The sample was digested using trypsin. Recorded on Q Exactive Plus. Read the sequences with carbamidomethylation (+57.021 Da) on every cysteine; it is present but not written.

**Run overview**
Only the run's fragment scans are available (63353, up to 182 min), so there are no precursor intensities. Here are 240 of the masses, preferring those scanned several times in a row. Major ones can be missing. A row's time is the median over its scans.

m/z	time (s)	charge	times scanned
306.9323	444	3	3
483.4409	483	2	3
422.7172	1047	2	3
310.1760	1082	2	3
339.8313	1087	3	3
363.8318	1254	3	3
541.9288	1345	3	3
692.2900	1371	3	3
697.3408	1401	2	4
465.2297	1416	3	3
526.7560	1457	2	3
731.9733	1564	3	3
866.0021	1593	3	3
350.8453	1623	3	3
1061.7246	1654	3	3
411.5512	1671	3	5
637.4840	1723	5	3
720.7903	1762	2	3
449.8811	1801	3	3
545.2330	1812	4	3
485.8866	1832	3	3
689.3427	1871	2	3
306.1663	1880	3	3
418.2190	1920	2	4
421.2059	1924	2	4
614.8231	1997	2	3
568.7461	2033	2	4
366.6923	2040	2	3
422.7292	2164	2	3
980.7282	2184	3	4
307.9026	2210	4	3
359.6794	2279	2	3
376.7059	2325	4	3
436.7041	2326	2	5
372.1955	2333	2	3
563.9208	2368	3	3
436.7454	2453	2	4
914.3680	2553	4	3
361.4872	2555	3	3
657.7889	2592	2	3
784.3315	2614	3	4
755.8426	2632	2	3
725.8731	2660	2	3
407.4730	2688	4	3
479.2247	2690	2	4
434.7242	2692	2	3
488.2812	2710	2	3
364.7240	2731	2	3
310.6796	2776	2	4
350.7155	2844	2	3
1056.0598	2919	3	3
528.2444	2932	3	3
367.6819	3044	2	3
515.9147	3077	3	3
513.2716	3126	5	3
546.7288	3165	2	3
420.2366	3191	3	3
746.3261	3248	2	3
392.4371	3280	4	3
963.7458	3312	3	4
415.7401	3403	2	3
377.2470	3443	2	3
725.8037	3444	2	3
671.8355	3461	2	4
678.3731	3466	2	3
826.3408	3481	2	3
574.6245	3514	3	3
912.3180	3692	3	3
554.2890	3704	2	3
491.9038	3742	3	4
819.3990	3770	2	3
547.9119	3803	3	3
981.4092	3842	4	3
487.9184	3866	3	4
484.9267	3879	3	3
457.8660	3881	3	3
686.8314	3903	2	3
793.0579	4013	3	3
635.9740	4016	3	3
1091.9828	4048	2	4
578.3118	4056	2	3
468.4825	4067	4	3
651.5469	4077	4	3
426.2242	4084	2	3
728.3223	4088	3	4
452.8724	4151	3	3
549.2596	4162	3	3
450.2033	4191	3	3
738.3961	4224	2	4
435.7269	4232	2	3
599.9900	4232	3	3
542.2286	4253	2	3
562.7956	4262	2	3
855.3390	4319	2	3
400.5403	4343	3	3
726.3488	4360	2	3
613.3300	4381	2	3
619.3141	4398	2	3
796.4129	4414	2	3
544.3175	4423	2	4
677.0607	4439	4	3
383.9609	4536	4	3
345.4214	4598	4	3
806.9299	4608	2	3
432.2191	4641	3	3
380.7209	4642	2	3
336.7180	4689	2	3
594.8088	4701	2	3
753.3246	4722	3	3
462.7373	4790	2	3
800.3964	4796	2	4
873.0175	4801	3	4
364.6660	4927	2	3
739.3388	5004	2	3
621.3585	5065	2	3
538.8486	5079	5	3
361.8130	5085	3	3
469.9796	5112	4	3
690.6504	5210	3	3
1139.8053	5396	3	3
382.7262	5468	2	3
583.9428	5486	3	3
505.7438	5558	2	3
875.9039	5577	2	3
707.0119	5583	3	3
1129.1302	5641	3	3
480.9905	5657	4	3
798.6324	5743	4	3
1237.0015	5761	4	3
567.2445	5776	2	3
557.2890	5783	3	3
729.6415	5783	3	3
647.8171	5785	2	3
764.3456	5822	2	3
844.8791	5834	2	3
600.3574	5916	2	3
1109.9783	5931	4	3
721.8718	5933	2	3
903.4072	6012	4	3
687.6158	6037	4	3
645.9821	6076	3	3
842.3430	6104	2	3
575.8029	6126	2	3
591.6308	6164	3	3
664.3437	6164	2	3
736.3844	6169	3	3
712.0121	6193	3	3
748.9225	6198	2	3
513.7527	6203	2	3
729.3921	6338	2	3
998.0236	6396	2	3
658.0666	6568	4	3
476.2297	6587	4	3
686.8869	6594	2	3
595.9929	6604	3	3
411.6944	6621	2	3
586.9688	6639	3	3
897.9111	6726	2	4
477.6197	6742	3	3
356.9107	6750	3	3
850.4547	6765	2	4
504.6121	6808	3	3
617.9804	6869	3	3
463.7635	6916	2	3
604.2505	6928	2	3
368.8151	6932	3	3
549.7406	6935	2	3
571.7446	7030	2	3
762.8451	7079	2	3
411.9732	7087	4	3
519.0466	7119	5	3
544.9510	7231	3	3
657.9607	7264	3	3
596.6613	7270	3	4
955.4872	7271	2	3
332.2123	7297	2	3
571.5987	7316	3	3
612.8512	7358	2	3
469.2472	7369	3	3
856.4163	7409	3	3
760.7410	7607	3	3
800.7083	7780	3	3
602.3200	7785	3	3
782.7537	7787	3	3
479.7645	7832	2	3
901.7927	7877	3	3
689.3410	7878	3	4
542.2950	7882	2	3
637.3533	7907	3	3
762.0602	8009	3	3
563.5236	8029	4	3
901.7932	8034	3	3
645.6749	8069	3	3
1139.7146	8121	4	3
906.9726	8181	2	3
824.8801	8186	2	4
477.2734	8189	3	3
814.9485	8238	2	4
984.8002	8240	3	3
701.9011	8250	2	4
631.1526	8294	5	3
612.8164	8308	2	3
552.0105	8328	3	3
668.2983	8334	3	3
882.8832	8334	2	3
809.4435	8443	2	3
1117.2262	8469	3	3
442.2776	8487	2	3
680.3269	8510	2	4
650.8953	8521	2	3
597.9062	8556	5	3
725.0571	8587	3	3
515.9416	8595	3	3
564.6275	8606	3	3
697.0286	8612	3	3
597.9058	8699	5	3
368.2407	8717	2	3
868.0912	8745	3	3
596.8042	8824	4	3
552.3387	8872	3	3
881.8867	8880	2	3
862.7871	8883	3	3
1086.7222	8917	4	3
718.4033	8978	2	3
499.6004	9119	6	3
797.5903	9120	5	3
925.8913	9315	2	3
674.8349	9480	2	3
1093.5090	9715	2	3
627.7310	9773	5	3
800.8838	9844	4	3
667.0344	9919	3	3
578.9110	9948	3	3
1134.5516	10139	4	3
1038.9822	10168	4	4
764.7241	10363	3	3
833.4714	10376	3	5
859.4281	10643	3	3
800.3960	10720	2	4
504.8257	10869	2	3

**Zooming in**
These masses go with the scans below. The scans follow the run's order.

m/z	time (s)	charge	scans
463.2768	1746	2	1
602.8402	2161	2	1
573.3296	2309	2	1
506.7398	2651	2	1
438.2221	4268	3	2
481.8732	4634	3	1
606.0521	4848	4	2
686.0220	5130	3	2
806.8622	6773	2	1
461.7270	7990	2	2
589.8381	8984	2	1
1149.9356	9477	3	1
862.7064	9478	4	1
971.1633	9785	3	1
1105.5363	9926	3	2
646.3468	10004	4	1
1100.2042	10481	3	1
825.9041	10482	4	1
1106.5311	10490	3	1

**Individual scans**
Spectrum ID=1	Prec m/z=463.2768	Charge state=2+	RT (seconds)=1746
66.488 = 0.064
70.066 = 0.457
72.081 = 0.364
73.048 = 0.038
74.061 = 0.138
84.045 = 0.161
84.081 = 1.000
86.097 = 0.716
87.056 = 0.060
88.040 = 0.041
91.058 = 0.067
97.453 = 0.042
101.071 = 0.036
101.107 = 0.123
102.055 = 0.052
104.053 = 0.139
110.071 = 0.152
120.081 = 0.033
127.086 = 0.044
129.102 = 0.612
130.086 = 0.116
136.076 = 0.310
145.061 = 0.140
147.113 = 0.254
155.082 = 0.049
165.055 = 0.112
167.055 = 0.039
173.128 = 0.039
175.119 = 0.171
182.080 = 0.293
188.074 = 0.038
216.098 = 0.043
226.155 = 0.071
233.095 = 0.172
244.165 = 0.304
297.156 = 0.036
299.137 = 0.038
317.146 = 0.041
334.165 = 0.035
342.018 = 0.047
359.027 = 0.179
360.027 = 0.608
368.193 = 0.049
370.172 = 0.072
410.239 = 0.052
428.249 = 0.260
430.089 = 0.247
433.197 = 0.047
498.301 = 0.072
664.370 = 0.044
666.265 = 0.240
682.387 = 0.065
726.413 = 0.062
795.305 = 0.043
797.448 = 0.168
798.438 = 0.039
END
Sequence: KANALPSPK 0.99
Identified fragments:
- 70.066: Imm-P
- 84.081: Imm-K-NH3
- 86.097: Imm-L/I
- 87.056: Imm-N
- 101.107: a1+
- 129.102: y1-H2O+
- 130.086: y1-NH3+
- 147.113: y1+
- 226.155: y2-H2O+
- 244.165: y2+
- 297.156: b3-NH3+
- 368.193: b4-NH3+
- 410.239: y4-H2O+
- 428.249: y4+
- 498.301: b5+
- 664.370: b7-H2O+
- 682.387: b7+
- 726.413: y7+
- 797.448: y8+

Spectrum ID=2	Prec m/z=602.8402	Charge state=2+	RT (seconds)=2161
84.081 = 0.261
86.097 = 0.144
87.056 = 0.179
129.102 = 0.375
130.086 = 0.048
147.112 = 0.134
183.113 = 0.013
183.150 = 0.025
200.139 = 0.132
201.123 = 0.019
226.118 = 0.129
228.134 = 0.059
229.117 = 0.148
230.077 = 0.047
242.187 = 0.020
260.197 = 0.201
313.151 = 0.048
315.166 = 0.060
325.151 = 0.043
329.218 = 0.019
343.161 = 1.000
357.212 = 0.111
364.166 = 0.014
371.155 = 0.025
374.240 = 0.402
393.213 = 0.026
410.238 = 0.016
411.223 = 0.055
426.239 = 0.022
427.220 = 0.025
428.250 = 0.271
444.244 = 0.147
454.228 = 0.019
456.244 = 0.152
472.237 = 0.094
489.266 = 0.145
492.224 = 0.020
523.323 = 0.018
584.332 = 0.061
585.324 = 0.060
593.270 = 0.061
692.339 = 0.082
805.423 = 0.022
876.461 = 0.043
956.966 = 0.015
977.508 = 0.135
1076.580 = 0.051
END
Sequence: KVTAIVTQGCK 0.99
Identified fragments:
- 84.081: Imm-K-NH3
- 86.097: Imm-L/I
- 129.102: y1-H2O+
- 130.086: y1-NH3+
- 147.112: y1+
- 329.218: b3+
- 364.166: y3+
- 492.224: y4+
- 593.270: y5+
- 692.339: y6+
- 805.423: y7+
- 876.461: y8+
- 977.508: y9+
- 1076.580: y10+

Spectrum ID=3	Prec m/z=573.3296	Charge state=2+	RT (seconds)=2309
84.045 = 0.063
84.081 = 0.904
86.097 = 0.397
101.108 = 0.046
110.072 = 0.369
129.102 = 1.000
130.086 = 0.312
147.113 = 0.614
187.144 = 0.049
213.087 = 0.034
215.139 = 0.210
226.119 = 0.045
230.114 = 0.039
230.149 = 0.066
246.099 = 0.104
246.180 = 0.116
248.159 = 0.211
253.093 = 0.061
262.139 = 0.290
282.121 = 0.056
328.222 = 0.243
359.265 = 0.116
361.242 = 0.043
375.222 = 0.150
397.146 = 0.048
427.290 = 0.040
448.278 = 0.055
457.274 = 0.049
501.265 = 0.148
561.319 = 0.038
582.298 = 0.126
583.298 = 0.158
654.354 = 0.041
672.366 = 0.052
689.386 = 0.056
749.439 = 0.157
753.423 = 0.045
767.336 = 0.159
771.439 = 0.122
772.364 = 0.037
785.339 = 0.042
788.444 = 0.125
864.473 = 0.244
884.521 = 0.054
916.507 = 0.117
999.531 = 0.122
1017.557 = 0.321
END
Sequence: KTQVQSVIDK 0.99
Identified fragments:
- 84.045: Imm-Q-NH3
- 84.081: Imm-K-NH3
- 86.097: Imm-L/I
- 101.108: a1+
- 129.102: y1-H2O+
- 130.086: y1-NH3+
- 147.113: y1+
- 230.149: b2+
- 262.139: y2+
- 375.222: y3+
- 457.274: b4+
- 561.319: y5+
- 654.354: b6-H2O+
- 672.366: b6+
- 689.386: y6+
- 753.423: b7-H2O+
- 771.439: b7+
- 788.444: y7+
- 884.521: b8+
- 916.507: y8+
- 999.531: b9+
- 1017.557: y9+

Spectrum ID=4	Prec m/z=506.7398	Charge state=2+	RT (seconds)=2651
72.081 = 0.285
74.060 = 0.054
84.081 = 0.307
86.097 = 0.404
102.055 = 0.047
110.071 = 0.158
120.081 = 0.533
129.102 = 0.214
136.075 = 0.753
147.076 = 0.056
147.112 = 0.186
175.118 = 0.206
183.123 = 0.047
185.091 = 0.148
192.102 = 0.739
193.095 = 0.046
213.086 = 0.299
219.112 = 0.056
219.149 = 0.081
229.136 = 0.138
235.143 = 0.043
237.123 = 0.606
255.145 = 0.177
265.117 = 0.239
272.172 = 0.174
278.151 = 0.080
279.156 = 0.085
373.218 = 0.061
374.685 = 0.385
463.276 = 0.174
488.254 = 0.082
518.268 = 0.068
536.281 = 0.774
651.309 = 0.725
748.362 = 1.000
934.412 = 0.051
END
Sequence: YTPDYTPR 0.99
Identified fragments:
- 74.060: Imm-T
- 136.075: Imm-Y
- 175.118: y1+
- 185.091: int(PD-CO)
- 213.086: int(PD)
- 237.123: a2+
- 255.145: y2-NH3+
- 265.117: b2+
- 272.172: y2+
- 373.218: y3+
- 374.685: y6++
- 518.268: y4-H2O+
- 536.281: y4+
- 651.309: y5+
- 748.362: y6+

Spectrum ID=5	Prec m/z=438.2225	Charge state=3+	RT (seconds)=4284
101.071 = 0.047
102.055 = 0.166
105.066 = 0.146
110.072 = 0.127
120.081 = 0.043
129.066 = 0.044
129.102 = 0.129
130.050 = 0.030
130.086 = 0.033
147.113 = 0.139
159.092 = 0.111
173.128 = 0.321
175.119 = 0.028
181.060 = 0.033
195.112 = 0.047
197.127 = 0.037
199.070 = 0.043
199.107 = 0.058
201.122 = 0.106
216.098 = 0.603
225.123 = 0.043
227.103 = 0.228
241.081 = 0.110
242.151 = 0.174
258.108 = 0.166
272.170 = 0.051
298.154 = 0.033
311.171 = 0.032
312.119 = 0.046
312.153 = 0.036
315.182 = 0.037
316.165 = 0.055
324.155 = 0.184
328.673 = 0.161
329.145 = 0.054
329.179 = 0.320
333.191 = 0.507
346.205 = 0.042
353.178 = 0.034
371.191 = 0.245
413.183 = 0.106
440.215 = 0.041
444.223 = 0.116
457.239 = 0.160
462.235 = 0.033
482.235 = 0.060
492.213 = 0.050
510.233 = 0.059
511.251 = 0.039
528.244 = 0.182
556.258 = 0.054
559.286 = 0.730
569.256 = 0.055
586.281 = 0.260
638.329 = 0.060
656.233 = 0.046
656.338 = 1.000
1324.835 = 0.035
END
Sequence: SQLQEAPPEWK 0.99
Identified fragments:
- 101.071: Imm-Q
- 102.055: Imm-E
- 129.102: y1-H2O+
- 130.086: y1-NH3+
- 147.113: y1+
- 159.092: Imm-W
- 195.112: int(PP)
- 199.070: b2-NH3+
- 199.107: int(PE-CO)
- 216.098: b2+
- 227.103: int(PE)
- 242.151: int(QL)
- 258.108: int(QE)
- 311.171: b3-H2O+
- 312.153: b3-NH3+
- 315.182: y2-H2O+
- 316.165: y2-NH3+
- 324.155: int(PPE)
- 328.673: y5++
- 329.145: int(QEA)
- 329.179: b3+
- 333.191: y2+
- 353.178: int(LQE-H2O)
- 371.191: int(LQE)
- 413.183: int(PEW)
- 440.215: b4-NH3+
- 444.223: y3-H2O+
- 457.239: b4+
- 462.235: y3+
- 510.233: int(PPEW)
- 559.286: y4+
- 569.256: b5-NH3+
- 586.281: b5+
- 638.329: y5-H2O+
- 656.338: y5+

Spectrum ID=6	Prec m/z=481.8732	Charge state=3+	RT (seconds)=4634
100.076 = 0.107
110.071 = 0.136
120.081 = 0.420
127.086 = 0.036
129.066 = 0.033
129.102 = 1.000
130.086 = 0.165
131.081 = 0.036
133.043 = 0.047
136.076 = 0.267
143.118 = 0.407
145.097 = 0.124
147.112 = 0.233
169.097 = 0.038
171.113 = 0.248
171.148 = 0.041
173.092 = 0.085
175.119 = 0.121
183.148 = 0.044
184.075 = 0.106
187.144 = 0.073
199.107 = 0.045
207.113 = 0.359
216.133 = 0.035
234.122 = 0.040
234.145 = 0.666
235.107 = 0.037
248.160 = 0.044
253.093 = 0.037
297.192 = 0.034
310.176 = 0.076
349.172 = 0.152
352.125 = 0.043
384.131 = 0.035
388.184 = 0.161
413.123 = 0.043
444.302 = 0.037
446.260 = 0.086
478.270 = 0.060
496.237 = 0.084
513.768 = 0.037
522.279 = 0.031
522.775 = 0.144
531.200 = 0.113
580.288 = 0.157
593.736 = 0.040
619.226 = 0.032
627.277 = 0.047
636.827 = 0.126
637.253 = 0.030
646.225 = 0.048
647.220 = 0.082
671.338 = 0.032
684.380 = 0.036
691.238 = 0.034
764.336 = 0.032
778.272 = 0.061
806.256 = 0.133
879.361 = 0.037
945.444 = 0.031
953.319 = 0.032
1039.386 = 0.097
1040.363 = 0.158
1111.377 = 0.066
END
Sequence: VASFCDHMFN(deam)SK 0.99
Identified fragments:
- 110.071: Imm-H
- 120.081: Imm-F
- 129.102: y1-H2O+
- 130.086: y1-NH3+
- 133.043: Imm-C(cam)
- 143.118: a2+
- 147.112: y1+
- 171.113: b2+
- 216.133: y2-H2O+
- 234.145: y2+
- 349.172: y3+
- 384.131: int(DHM)
- 413.123: int(CDH)
- 496.237: y4+
- 531.200: int(DHMF)
- 593.736: y9++
- 627.277: y5+
- 637.253: y10++
- 764.336: y6+
- 879.361: y7+
- 1039.386: y8+

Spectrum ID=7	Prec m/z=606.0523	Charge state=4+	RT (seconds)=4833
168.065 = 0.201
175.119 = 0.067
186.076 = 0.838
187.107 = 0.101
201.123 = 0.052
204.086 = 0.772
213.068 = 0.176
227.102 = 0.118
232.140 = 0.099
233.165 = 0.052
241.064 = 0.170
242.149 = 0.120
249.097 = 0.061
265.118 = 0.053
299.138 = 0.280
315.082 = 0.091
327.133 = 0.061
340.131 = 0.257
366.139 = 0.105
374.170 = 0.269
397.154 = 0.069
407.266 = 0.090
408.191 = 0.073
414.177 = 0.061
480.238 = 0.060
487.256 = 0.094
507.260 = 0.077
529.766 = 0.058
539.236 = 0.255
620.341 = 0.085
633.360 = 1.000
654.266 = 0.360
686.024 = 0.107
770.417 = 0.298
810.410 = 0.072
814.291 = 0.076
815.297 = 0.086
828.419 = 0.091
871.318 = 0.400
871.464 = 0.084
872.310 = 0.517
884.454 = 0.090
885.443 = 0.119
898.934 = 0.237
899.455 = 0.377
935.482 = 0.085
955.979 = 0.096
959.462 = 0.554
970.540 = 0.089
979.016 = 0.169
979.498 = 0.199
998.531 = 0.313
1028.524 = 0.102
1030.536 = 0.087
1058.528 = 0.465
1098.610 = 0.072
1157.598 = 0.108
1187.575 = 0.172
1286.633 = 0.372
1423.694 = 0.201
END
Sequence: VSEARPSTMVVEHPEFLK + O-linked sugar of composition HexNAc1Hex1 (+365.132 Da) (site open) 0.90
Identified fragments:
- 168.065: ox HexNAc-2H2O
- 186.076: ox HexNAc-H2O
- 187.107: b2+
- 204.086: ox HexNAc
- 227.102: int(PE)
- 366.139: ox HexHexNAc
- 374.170: int(PEF)
- 407.266: y3+
- 480.238: b9++
- 487.256: int(PEFL)
- 529.766: b10++
- 633.360: y5+
- 686.024: Y0+++
- 770.417: y6+
- 810.410: b8-H2O+
- 828.419: b8+
- 898.934: b16++
- 899.455: y7+
- 935.482: y16++
- 959.462: b9+
- 998.531: y8+
- 1028.524: Y0++
- 1030.536: a10+
- 1058.528: b10+
- 1157.598: b11+
- 1286.633: b12+
- 1423.694: b13+

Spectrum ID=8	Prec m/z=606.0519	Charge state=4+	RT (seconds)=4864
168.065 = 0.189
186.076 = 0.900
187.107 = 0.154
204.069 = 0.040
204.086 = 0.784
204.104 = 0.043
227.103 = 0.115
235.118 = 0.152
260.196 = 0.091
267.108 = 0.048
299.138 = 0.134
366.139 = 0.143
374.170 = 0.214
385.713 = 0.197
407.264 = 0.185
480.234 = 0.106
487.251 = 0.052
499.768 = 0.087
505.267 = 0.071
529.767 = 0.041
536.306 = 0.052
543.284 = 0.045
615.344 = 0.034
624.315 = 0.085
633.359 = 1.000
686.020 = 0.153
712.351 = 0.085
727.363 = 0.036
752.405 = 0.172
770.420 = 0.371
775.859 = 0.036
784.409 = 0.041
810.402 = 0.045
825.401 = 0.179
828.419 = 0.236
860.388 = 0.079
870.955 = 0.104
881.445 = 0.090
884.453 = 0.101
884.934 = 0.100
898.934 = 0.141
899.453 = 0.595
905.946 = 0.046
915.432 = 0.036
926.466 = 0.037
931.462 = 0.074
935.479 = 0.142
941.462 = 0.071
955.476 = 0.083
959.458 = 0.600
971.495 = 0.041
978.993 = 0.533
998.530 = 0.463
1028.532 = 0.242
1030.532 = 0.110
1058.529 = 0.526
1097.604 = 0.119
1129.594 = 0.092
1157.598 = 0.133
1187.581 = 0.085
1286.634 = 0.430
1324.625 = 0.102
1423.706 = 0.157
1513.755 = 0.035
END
Sequence: VSEARPSTMVVEHPEFLK with O-linked sugar of composition HexNAc1Hex1 (+365.132 Da) (unlocalised) 0.90
Identified fragments:
- 168.065: ox HexNAc-2H2O
- 186.076: ox HexNAc-H2O
- 187.107: b2+
- 204.086: ox HexNAc
- 227.103: int(PE)
- 235.118: int(HP)
- 260.196: y2+
- 267.108: int(EH)
- 366.139: ox HexHexNAc
- 374.170: int(PEF)
- 385.713: y6++
- 407.264: y3+
- 480.234: b9++
- 487.251: int(PEFL)
- 499.768: y8++
- 505.267: y13+++
- 529.767: b10++
- 536.306: y4+
- 543.284: b5+
- 615.344: y5-H2O+
- 633.359: y5+
- 686.020: Y0+++
- 712.351: b13++
- 727.363: b7+
- 752.405: y6-H2O+
- 770.420: y6+
- 810.402: b8-H2O+
- 825.401: b15++
- 828.419: b8+
- 870.955: y15++
- 881.445: y7-H2O+
- 898.934: b16++
- 899.453: y7+
- 926.466: y16-H2O++
- 931.462: a9+
- 935.479: y16++
- 955.476: b17++
- 959.458: b9+
- 978.993: y17++
- 998.530: y8+
- 1028.532: Y0++
- 1030.532: a10+
- 1058.529: b10+
- 1097.604: y9+
- 1129.594: a11+
- 1157.598: b11+
- 1286.634: b12+
- 1423.706: b13+
- 1513.755: y13+

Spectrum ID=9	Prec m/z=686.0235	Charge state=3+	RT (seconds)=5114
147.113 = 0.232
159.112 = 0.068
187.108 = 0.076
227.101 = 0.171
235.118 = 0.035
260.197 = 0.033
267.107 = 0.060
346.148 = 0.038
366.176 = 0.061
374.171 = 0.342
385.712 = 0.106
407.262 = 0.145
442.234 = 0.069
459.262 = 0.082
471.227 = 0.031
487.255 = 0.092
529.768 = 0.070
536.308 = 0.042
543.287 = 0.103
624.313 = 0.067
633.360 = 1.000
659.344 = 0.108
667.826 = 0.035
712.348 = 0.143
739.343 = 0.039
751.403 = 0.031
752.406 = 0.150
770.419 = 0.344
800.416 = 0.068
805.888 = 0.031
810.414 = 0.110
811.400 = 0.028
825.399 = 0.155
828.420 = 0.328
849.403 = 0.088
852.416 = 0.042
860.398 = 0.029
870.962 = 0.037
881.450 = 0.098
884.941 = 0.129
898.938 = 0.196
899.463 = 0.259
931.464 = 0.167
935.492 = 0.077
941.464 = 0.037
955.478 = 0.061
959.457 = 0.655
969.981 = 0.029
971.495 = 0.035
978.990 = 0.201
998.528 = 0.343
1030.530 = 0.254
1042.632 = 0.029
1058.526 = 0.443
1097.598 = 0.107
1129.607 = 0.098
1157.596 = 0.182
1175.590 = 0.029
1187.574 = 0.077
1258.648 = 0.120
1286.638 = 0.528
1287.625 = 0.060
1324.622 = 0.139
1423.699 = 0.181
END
Sequence: VSEARPSTMVVEHPEFLK 0.99
Identified fragments:
- 147.113: y1+
- 159.112: a2+
- 187.108: b2+
- 227.101: int(PE)
- 235.118: int(HP)
- 260.197: y2+
- 267.107: int(EH)
- 366.176: int(VEH)
- 374.171: int(PEF)
- 385.712: y6++
- 407.262: y3+
- 471.227: b9-H2O++
- 487.255: int(PEFL)
- 529.768: b10++
- 536.308: y4+
- 543.287: b5+
- 633.360: y5+
- 712.348: b13++
- 752.406: y6-H2O+
- 770.419: y6+
- 810.414: b8-H2O+
- 811.400: b8-NH3+
- 825.399: b15++
- 828.420: b8+
- 870.962: y15++
- 881.450: y7-H2O+
- 898.938: b16++
- 899.463: y7+
- 931.464: a9+
- 955.478: b17++
- 959.457: b9+
- 969.981: y17-H2O++
- 978.990: y17++
- 998.528: y8+
- 1030.530: a10+
- 1058.526: b10+
- 1097.598: y9+
- 1129.607: a11+
- 1157.596: b11+
- 1258.648: a12+
- 1286.638: b12+
- 1423.699: b13+

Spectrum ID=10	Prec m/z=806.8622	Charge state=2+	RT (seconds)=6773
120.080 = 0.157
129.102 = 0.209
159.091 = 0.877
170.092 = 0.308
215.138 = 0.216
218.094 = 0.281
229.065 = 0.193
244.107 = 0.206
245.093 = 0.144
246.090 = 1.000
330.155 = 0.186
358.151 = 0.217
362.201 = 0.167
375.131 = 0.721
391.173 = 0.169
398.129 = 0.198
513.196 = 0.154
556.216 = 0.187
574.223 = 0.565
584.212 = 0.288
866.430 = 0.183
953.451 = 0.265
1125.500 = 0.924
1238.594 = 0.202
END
Sequence: NMEIGDSLFDEAGSK 0.90
Identified fragments:
- 120.080: Imm-F
- 129.102: y1-H2O+
- 218.094: a2+
- 229.065: b2-NH3+
- 246.090: b2+
- 362.201: y4+
- 375.131: b3+
- 866.430: y8+
- 953.451: y9+
- 1125.500: y11+
- 1238.594: y12+

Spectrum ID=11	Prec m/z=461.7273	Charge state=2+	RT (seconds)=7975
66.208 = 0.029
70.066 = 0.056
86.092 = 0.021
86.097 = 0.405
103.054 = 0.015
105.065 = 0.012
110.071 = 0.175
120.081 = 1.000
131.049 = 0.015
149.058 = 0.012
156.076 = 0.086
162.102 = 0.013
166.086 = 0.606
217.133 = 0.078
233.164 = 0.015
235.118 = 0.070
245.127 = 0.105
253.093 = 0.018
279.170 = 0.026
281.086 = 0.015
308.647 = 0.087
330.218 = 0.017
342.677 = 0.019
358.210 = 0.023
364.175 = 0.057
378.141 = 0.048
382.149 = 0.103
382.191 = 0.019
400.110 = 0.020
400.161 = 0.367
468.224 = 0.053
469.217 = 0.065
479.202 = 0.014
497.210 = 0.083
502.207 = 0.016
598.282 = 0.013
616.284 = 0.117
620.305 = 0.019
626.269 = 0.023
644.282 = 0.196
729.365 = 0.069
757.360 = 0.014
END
Sequence: FDHPFLF 0.90
Identified fragments:
- 70.066: Imm-P
- 86.097: Imm-L/I
- 110.071: Imm-H
- 120.081: Imm-F
- 166.086: y1+
- 217.133: int(PF-CO)
- 235.118: int(HP)
- 245.127: int(PF)
- 253.093: int(DH)
- 279.170: y2+
- 358.210: int(PFL)
- 382.149: b3-H2O+
- 400.161: b3+
- 469.217: a4+
- 479.202: b4-H2O+
- 497.210: b4+
- 616.284: a5+
- 626.269: b5-H2O+
- 644.282: b5+
- 757.360: b6+

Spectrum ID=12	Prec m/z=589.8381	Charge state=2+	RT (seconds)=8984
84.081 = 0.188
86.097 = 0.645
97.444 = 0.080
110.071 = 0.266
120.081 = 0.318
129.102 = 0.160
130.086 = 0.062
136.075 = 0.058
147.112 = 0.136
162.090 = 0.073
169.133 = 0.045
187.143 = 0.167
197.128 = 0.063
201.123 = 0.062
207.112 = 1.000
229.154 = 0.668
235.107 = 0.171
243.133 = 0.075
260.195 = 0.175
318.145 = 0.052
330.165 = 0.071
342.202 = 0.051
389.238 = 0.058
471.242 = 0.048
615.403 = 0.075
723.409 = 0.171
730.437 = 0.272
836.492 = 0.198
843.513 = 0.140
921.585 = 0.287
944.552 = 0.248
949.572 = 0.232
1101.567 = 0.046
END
Sequence: SFTIDLLEIK 0.99
Identified fragments:
- 84.081: Imm-K-NH3
- 86.097: Imm-L/I
- 120.081: Imm-F
- 129.102: y1-H2O+
- 130.086: y1-NH3+
- 147.112: y1+
- 207.112: a2+
- 235.107: b2+
- 243.133: int(LE)
- 260.195: y2+
- 318.145: b3-H2O+
- 330.165: int(TID)
- 342.202: int(IDL)
- 389.238: y3+
- 471.242: int(DLLE)
- 615.403: y5+
- 730.437: y6+
- 843.513: y7+
- 944.552: y8+

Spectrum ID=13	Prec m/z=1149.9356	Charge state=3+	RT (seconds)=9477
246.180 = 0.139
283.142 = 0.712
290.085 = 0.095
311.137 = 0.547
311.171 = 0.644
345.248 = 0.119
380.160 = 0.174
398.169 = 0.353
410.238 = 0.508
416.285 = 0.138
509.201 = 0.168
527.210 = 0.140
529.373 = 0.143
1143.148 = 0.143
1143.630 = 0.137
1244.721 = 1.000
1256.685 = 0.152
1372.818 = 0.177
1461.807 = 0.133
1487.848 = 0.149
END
Sequence: FYSEPVNVLNGLEVNDAVDKPQEFTIIAVVK 0.90
Identified fragments:
- 246.180: y2+
- 283.142: a2+
- 311.137: b2+
- 311.171: int(PVN)
- 345.248: y3+
- 380.160: b3-H2O+
- 398.169: b3+
- 410.238: int(PVNV)
- 416.285: y4+
- 509.201: b4-H2O+
- 527.210: b4+
- 529.373: y5+
- 1244.721: y11+
- 1256.685: y23++
- 1372.818: y12+
- 1487.848: y13+

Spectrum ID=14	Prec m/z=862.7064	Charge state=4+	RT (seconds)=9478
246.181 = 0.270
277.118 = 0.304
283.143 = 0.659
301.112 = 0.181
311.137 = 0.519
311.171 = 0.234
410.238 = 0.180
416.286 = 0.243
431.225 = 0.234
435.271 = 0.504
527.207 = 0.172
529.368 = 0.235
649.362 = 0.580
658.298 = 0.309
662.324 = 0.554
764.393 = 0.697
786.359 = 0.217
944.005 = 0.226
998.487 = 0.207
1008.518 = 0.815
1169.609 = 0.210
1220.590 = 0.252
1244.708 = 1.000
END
The same neutral mass as scan 13, in a different charge state and at about the same time. The peaks in common include scan 13's b2+, b4+, y2+, y4+, y5+ and y11+.
Sequence: FYSEPVNVLNGLEVNDAVDKPQEFTIIAVVK 0.90
Identified fragments:
- 246.181: y2+
- 277.118: int(EF)
- 283.143: a2+
- 301.112: int(NDA)
- 311.137: b2+
- 311.171: int(PVN)
- 410.238: int(PVNV)
- 416.286: y4+
- 527.207: b4+
- 529.368: y5+
- 944.005: y17++
- 1220.590: b11+
- 1244.708: y11+

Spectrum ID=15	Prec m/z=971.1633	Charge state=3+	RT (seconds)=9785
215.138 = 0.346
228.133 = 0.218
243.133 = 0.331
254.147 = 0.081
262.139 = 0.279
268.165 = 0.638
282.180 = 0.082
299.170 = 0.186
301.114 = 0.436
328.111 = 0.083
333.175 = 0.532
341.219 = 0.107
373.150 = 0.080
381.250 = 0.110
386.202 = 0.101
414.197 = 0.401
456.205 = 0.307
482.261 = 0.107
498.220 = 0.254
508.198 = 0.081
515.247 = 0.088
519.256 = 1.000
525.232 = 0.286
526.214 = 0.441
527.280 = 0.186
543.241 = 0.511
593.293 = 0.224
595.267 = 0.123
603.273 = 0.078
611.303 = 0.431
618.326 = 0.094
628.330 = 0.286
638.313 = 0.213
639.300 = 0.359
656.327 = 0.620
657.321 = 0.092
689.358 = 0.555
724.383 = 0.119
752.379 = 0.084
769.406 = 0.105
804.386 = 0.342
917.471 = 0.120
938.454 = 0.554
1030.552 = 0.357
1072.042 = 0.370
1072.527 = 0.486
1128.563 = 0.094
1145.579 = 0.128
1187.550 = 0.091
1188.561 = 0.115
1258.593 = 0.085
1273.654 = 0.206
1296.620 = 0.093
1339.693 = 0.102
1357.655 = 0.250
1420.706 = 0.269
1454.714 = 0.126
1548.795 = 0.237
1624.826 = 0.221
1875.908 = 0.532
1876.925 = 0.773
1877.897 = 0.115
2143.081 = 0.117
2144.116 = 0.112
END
Sequence: IEN(deam)ANLIPAVPDDKFQDLLDAVWADK 0.60 / IENAN(deam)LIPAVPDDKFQDLLDAVWADK 0.35
Too few site-determining ions to place the modification firmly.
Identified fragments under the best match:
- 215.138: a2+
- 228.133: int(NL)
- 243.133: b2+
- 262.139: y2+
- 268.165: int(PAV)
- 282.180: int(IPA)
- 299.170: int(ANL)
- 301.114: int(N(deam)AN)
- 328.111: int(PDD)
- 333.175: y3+
- 341.219: int(NLI)
- 373.150: int(WAD)
- 381.250: int(IPAV)
- 414.197: int(N(deam)ANL)
- 456.205: int(PDDK)
- 515.247: a5+
- 519.256: y4+
- 525.232: b5-H2O+
- 526.214: b5-NH3+
- 543.241: b5+
- 595.267: int(PAVPDD)
- 603.273: int(PDDKF)
- 618.326: y5+
- 628.330: a6+
- 638.313: b6-H2O+
- 639.300: b6-NH3+
- 656.327: b6+
- 689.358: y6+
- 752.379: b7-NH3+
- 769.406: b7+
- 804.386: y7+
- 917.471: y8+
- 938.454: y16++
- 1030.552: y9+
- 1072.042: y19++
- 1128.563: y20++
- 1145.579: y10+
- 1273.654: y11+
- 1420.706: y12+
- 1548.795: y13+
- 1875.908: y16+
- 1876.925: y16+ M+1
- 2143.081: y19+

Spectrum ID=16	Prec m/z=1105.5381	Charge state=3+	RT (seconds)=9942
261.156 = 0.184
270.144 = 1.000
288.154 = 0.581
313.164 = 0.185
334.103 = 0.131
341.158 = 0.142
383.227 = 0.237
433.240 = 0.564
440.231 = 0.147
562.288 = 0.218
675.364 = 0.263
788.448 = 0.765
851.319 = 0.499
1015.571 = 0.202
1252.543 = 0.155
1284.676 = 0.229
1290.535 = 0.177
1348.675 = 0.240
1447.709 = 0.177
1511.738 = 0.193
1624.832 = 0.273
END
Sequence: SVTLPEACTYEPGWVLYDM(ox)AQVLLETANK 0.90
Identified fragments:
- 261.156: y2+
- 270.144: b3-H2O+
- 288.154: b3+
- 341.158: int(PGW)
- 383.227: b4-H2O+
- 433.240: y4+
- 440.231: int(PGWV)
- 562.288: y5+
- 675.364: y6+
- 788.448: y7+
- 1015.571: y9+
- 1284.676: y12-CH4SO+
- 1348.675: y12+
- 1511.738: y13+
- 1624.832: y14+

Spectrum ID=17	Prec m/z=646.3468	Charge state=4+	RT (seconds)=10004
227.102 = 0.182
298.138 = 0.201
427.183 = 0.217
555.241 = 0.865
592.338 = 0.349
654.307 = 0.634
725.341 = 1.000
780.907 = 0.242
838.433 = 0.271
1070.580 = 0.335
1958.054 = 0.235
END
Sequence: PEAEQVALLAVDYLNNHLLQGFK 0.90
Identified fragments:
- 227.102: b2+
- 298.138: b3+
- 427.183: b4+
- 555.241: b5+
- 592.338: y5+
- 654.307: b6+
- 725.341: b7+
- 780.907: y13++
- 838.433: b8+
- 1070.580: y9+

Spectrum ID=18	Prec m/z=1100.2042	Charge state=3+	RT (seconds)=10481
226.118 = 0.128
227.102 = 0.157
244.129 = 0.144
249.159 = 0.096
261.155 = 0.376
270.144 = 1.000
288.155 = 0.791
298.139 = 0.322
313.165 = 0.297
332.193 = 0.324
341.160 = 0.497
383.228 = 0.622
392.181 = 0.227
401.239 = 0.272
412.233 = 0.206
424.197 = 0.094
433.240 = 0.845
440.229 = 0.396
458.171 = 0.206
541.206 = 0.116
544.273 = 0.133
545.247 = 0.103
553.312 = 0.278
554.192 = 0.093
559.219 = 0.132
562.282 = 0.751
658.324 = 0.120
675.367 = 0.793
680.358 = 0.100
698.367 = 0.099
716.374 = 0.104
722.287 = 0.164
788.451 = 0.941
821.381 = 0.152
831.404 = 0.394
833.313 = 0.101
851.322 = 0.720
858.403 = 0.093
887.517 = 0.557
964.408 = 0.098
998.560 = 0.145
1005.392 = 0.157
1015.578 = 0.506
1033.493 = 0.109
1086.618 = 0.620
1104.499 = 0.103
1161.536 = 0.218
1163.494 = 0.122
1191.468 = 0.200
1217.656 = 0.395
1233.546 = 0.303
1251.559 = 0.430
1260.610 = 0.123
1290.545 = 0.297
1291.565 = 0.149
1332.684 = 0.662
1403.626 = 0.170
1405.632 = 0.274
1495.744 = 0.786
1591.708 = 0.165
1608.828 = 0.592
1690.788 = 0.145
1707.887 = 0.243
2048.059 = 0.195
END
Compared with scan 16, this peptide measures about 16.00 Da lighter. Recurring here: scan 16's b3+, y2+, y4+, y5+, y6+, y7+ and y9+. Shifted by that mass: scan 16's y12+ to 1332.684, y13+ to 1495.744, y14+ to 1608.828.
Sequence: SVTLPEACTYEPGWVLYDMAQVLLETANK 0.99
Identified fragments:
- 227.102: int(PE)
- 244.129: y2-NH3+
- 261.155: y2+
- 270.144: b3-H2O+
- 288.155: b3+
- 298.139: int(PEA)
- 332.193: y3+
- 341.160: int(PGW)
- 383.228: b4-H2O+
- 392.181: int(LYD)
- 401.239: b4+
- 433.240: y4+
- 440.229: int(PGWV)
- 458.171: int(PEAC)
- 544.273: y5-H2O+
- 553.312: int(PGWVL)
- 554.192: int(CTYE)
- 559.219: int(PEACT)
- 562.282: y5+
- 675.367: y6+
- 680.358: b7-H2O+
- 698.367: b7+
- 716.374: int(PGWVLY)
- 788.451: y7+
- 858.403: b8+
- 887.517: y8+
- 998.560: y9-NH3+
- 1015.578: y9+
- 1086.618: y10+
- 1104.499: b10-H2O+
- 1217.656: y11+
- 1233.546: b11-H2O+
- 1251.559: b11+
- 1332.684: y12+
- 1405.632: b13+
- 1495.744: y13+
- 1591.708: b14+
- 1608.828: y14+
- 1690.788: b15+
- 1707.887: y15+
- 2048.059: y18+

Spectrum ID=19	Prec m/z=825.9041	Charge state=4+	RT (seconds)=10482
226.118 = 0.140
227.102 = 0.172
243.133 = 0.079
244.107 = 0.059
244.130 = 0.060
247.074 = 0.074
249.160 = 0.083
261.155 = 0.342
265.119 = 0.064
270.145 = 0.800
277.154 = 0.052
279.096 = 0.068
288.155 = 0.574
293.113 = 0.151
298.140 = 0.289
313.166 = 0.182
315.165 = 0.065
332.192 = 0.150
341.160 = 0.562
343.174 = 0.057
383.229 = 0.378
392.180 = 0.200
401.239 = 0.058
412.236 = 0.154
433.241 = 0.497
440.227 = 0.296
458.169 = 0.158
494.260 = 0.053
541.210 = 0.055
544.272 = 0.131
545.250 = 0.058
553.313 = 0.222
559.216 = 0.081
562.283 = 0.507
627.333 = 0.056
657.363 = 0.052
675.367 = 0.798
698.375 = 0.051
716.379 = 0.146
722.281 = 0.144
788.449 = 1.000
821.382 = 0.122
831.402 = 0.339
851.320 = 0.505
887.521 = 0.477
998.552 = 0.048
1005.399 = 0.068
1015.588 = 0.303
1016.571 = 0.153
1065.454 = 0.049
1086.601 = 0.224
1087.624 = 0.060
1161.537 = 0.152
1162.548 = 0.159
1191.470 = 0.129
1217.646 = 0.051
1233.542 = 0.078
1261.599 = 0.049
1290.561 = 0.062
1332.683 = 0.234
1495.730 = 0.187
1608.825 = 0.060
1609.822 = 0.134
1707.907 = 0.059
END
Sequence: SVTLPEACTYEPGWVLYDMAQVLLETANK as its M+2 isotope 0.99
Identified fragments:
- 227.102: int(PE)
- 243.133: int(LE)
- 244.107: int(GW)
- 244.130: y2-NH3+
- 247.074: int(DM)
- 249.160: int(LY-CO)
- 261.155: y2+
- 265.119: int(TY)
- 270.145: b3-H2O+
- 277.154: int(LY)
- 279.096: int(YD)
- 288.155: b3+
- 293.113: int(YE)
- 298.140: int(PEA)
- 315.165: y3-NH3+
- 332.192: y3+
- 341.160: int(PGW)
- 343.174: int(GWV)
- 383.229: b4-H2O+
- 392.180: int(LYD)
- 401.239: b4+
- 433.241: y4+
- 440.227: int(PGWV)
- 458.169: int(PEAC)
- 544.272: y5-H2O+
- 545.250: y5-NH3+
- 553.313: int(PGWVL)
- 559.216: int(PEACT)
- 562.283: y5+
- 627.333: b6+
- 657.363: y6-H2O+
- 675.367: y6+
- 698.375: b7+
- 716.379: int(PGWVLY)
- 722.281: int(PEACTY)
- 788.449: y7+
- 887.521: y8+
- 998.552: y9-NH3+
- 1015.588: y9+
- 1086.601: y10+
- 1217.646: y11+
- 1233.542: b11-H2O+
- 1332.683: y12+
- 1495.730: y13+
- 1608.825: y14+
- 1609.822: y14+ M+1
- 1707.907: y15+

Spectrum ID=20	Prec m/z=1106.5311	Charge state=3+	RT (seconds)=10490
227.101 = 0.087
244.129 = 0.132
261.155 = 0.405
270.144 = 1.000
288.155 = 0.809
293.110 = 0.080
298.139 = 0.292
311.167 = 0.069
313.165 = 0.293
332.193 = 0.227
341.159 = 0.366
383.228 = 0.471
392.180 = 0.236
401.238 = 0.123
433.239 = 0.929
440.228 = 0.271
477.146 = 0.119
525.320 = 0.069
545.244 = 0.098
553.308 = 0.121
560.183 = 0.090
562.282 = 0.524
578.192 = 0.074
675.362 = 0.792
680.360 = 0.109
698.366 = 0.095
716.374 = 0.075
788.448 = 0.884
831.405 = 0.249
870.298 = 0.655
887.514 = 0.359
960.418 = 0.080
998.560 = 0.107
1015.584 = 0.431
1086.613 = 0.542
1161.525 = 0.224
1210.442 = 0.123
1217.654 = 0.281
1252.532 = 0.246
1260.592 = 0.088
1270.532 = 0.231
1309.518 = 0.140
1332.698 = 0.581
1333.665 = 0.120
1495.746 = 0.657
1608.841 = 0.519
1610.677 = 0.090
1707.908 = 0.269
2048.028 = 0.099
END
Sequence: SVTLPEACTYEP(ox)GWVLYDMAQVLLETANK as its M+3 isotope 0.55 / SVTLPEACTYEPGW(ox)VLYDMAQVLLETANK as its M+3 isotope 0.35
Too few site-determining ions to place the modification firmly.
Identified fragments under the best match:
- 227.101: int(PE)
- 244.129: y2-NH3+
- 261.155: y2+
- 270.144: b3-H2O+
- 288.155: b3+
- 298.139: int(PEA)
- 332.193: y3+
- 383.228: b4-H2O+
- 392.180: int(LYD)
- 401.238: b4+
- 433.239: y4+
- 562.282: y5+
- 675.362: y6+
- 680.360: b7-H2O+
- 698.366: b7+
- 788.448: y7+
- 887.514: y8+
- 998.560: y9-NH3+
- 1015.584: y9+
- 1086.613: y10+
- 1217.654: y11+
- 1495.746: y13+
- 1608.841: y14+
- 1707.908: y15+

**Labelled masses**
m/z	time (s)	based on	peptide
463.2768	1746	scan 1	KANALPSPK
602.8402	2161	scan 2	KVTAIVTQGCK
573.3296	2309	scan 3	KTQVQSVIDK
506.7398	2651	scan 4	YTPDYTPR
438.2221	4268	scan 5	SQLQEAPPEWK
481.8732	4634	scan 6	VASFCDHMFN(deam)SK
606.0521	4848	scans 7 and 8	VSEARPSTMVVEHPEFLK with O-linked sugar of composition HexNAc1Hex1 (+365.132 Da) (unlocalised)
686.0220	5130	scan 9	VSEARPSTMVVEHPEFLK
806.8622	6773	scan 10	NMEIGDSLFDEAGSK
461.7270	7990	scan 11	FDHPFLF
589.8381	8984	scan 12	SFTIDLLEIK
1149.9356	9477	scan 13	FYSEPVNVLNGLEVNDAVDKPQEFTIIAVVK
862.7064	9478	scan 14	FYSEPVNVLNGLEVNDAVDKPQEFTIIAVVK
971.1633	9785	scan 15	IEN(deam)ANLIPAVPDDKFQDLLDAVWADK (site uncertain)
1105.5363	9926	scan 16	SVTLPEACTYEPGWVLYDM(ox)AQVLLETANK
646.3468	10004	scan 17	PEAEQVALLAVDYLNNHLLQGFK
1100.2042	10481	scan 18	SVTLPEACTYEPGWVLYDMAQVLLETANK
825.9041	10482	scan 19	SVTLPEACTYEPGWVLYDMAQVLLETANK as its M+2 isotope
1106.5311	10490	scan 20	SVTLPEACTYEP(ox)GWVLYDMAQVLLETANK as its M+3 isotope (site uncertain)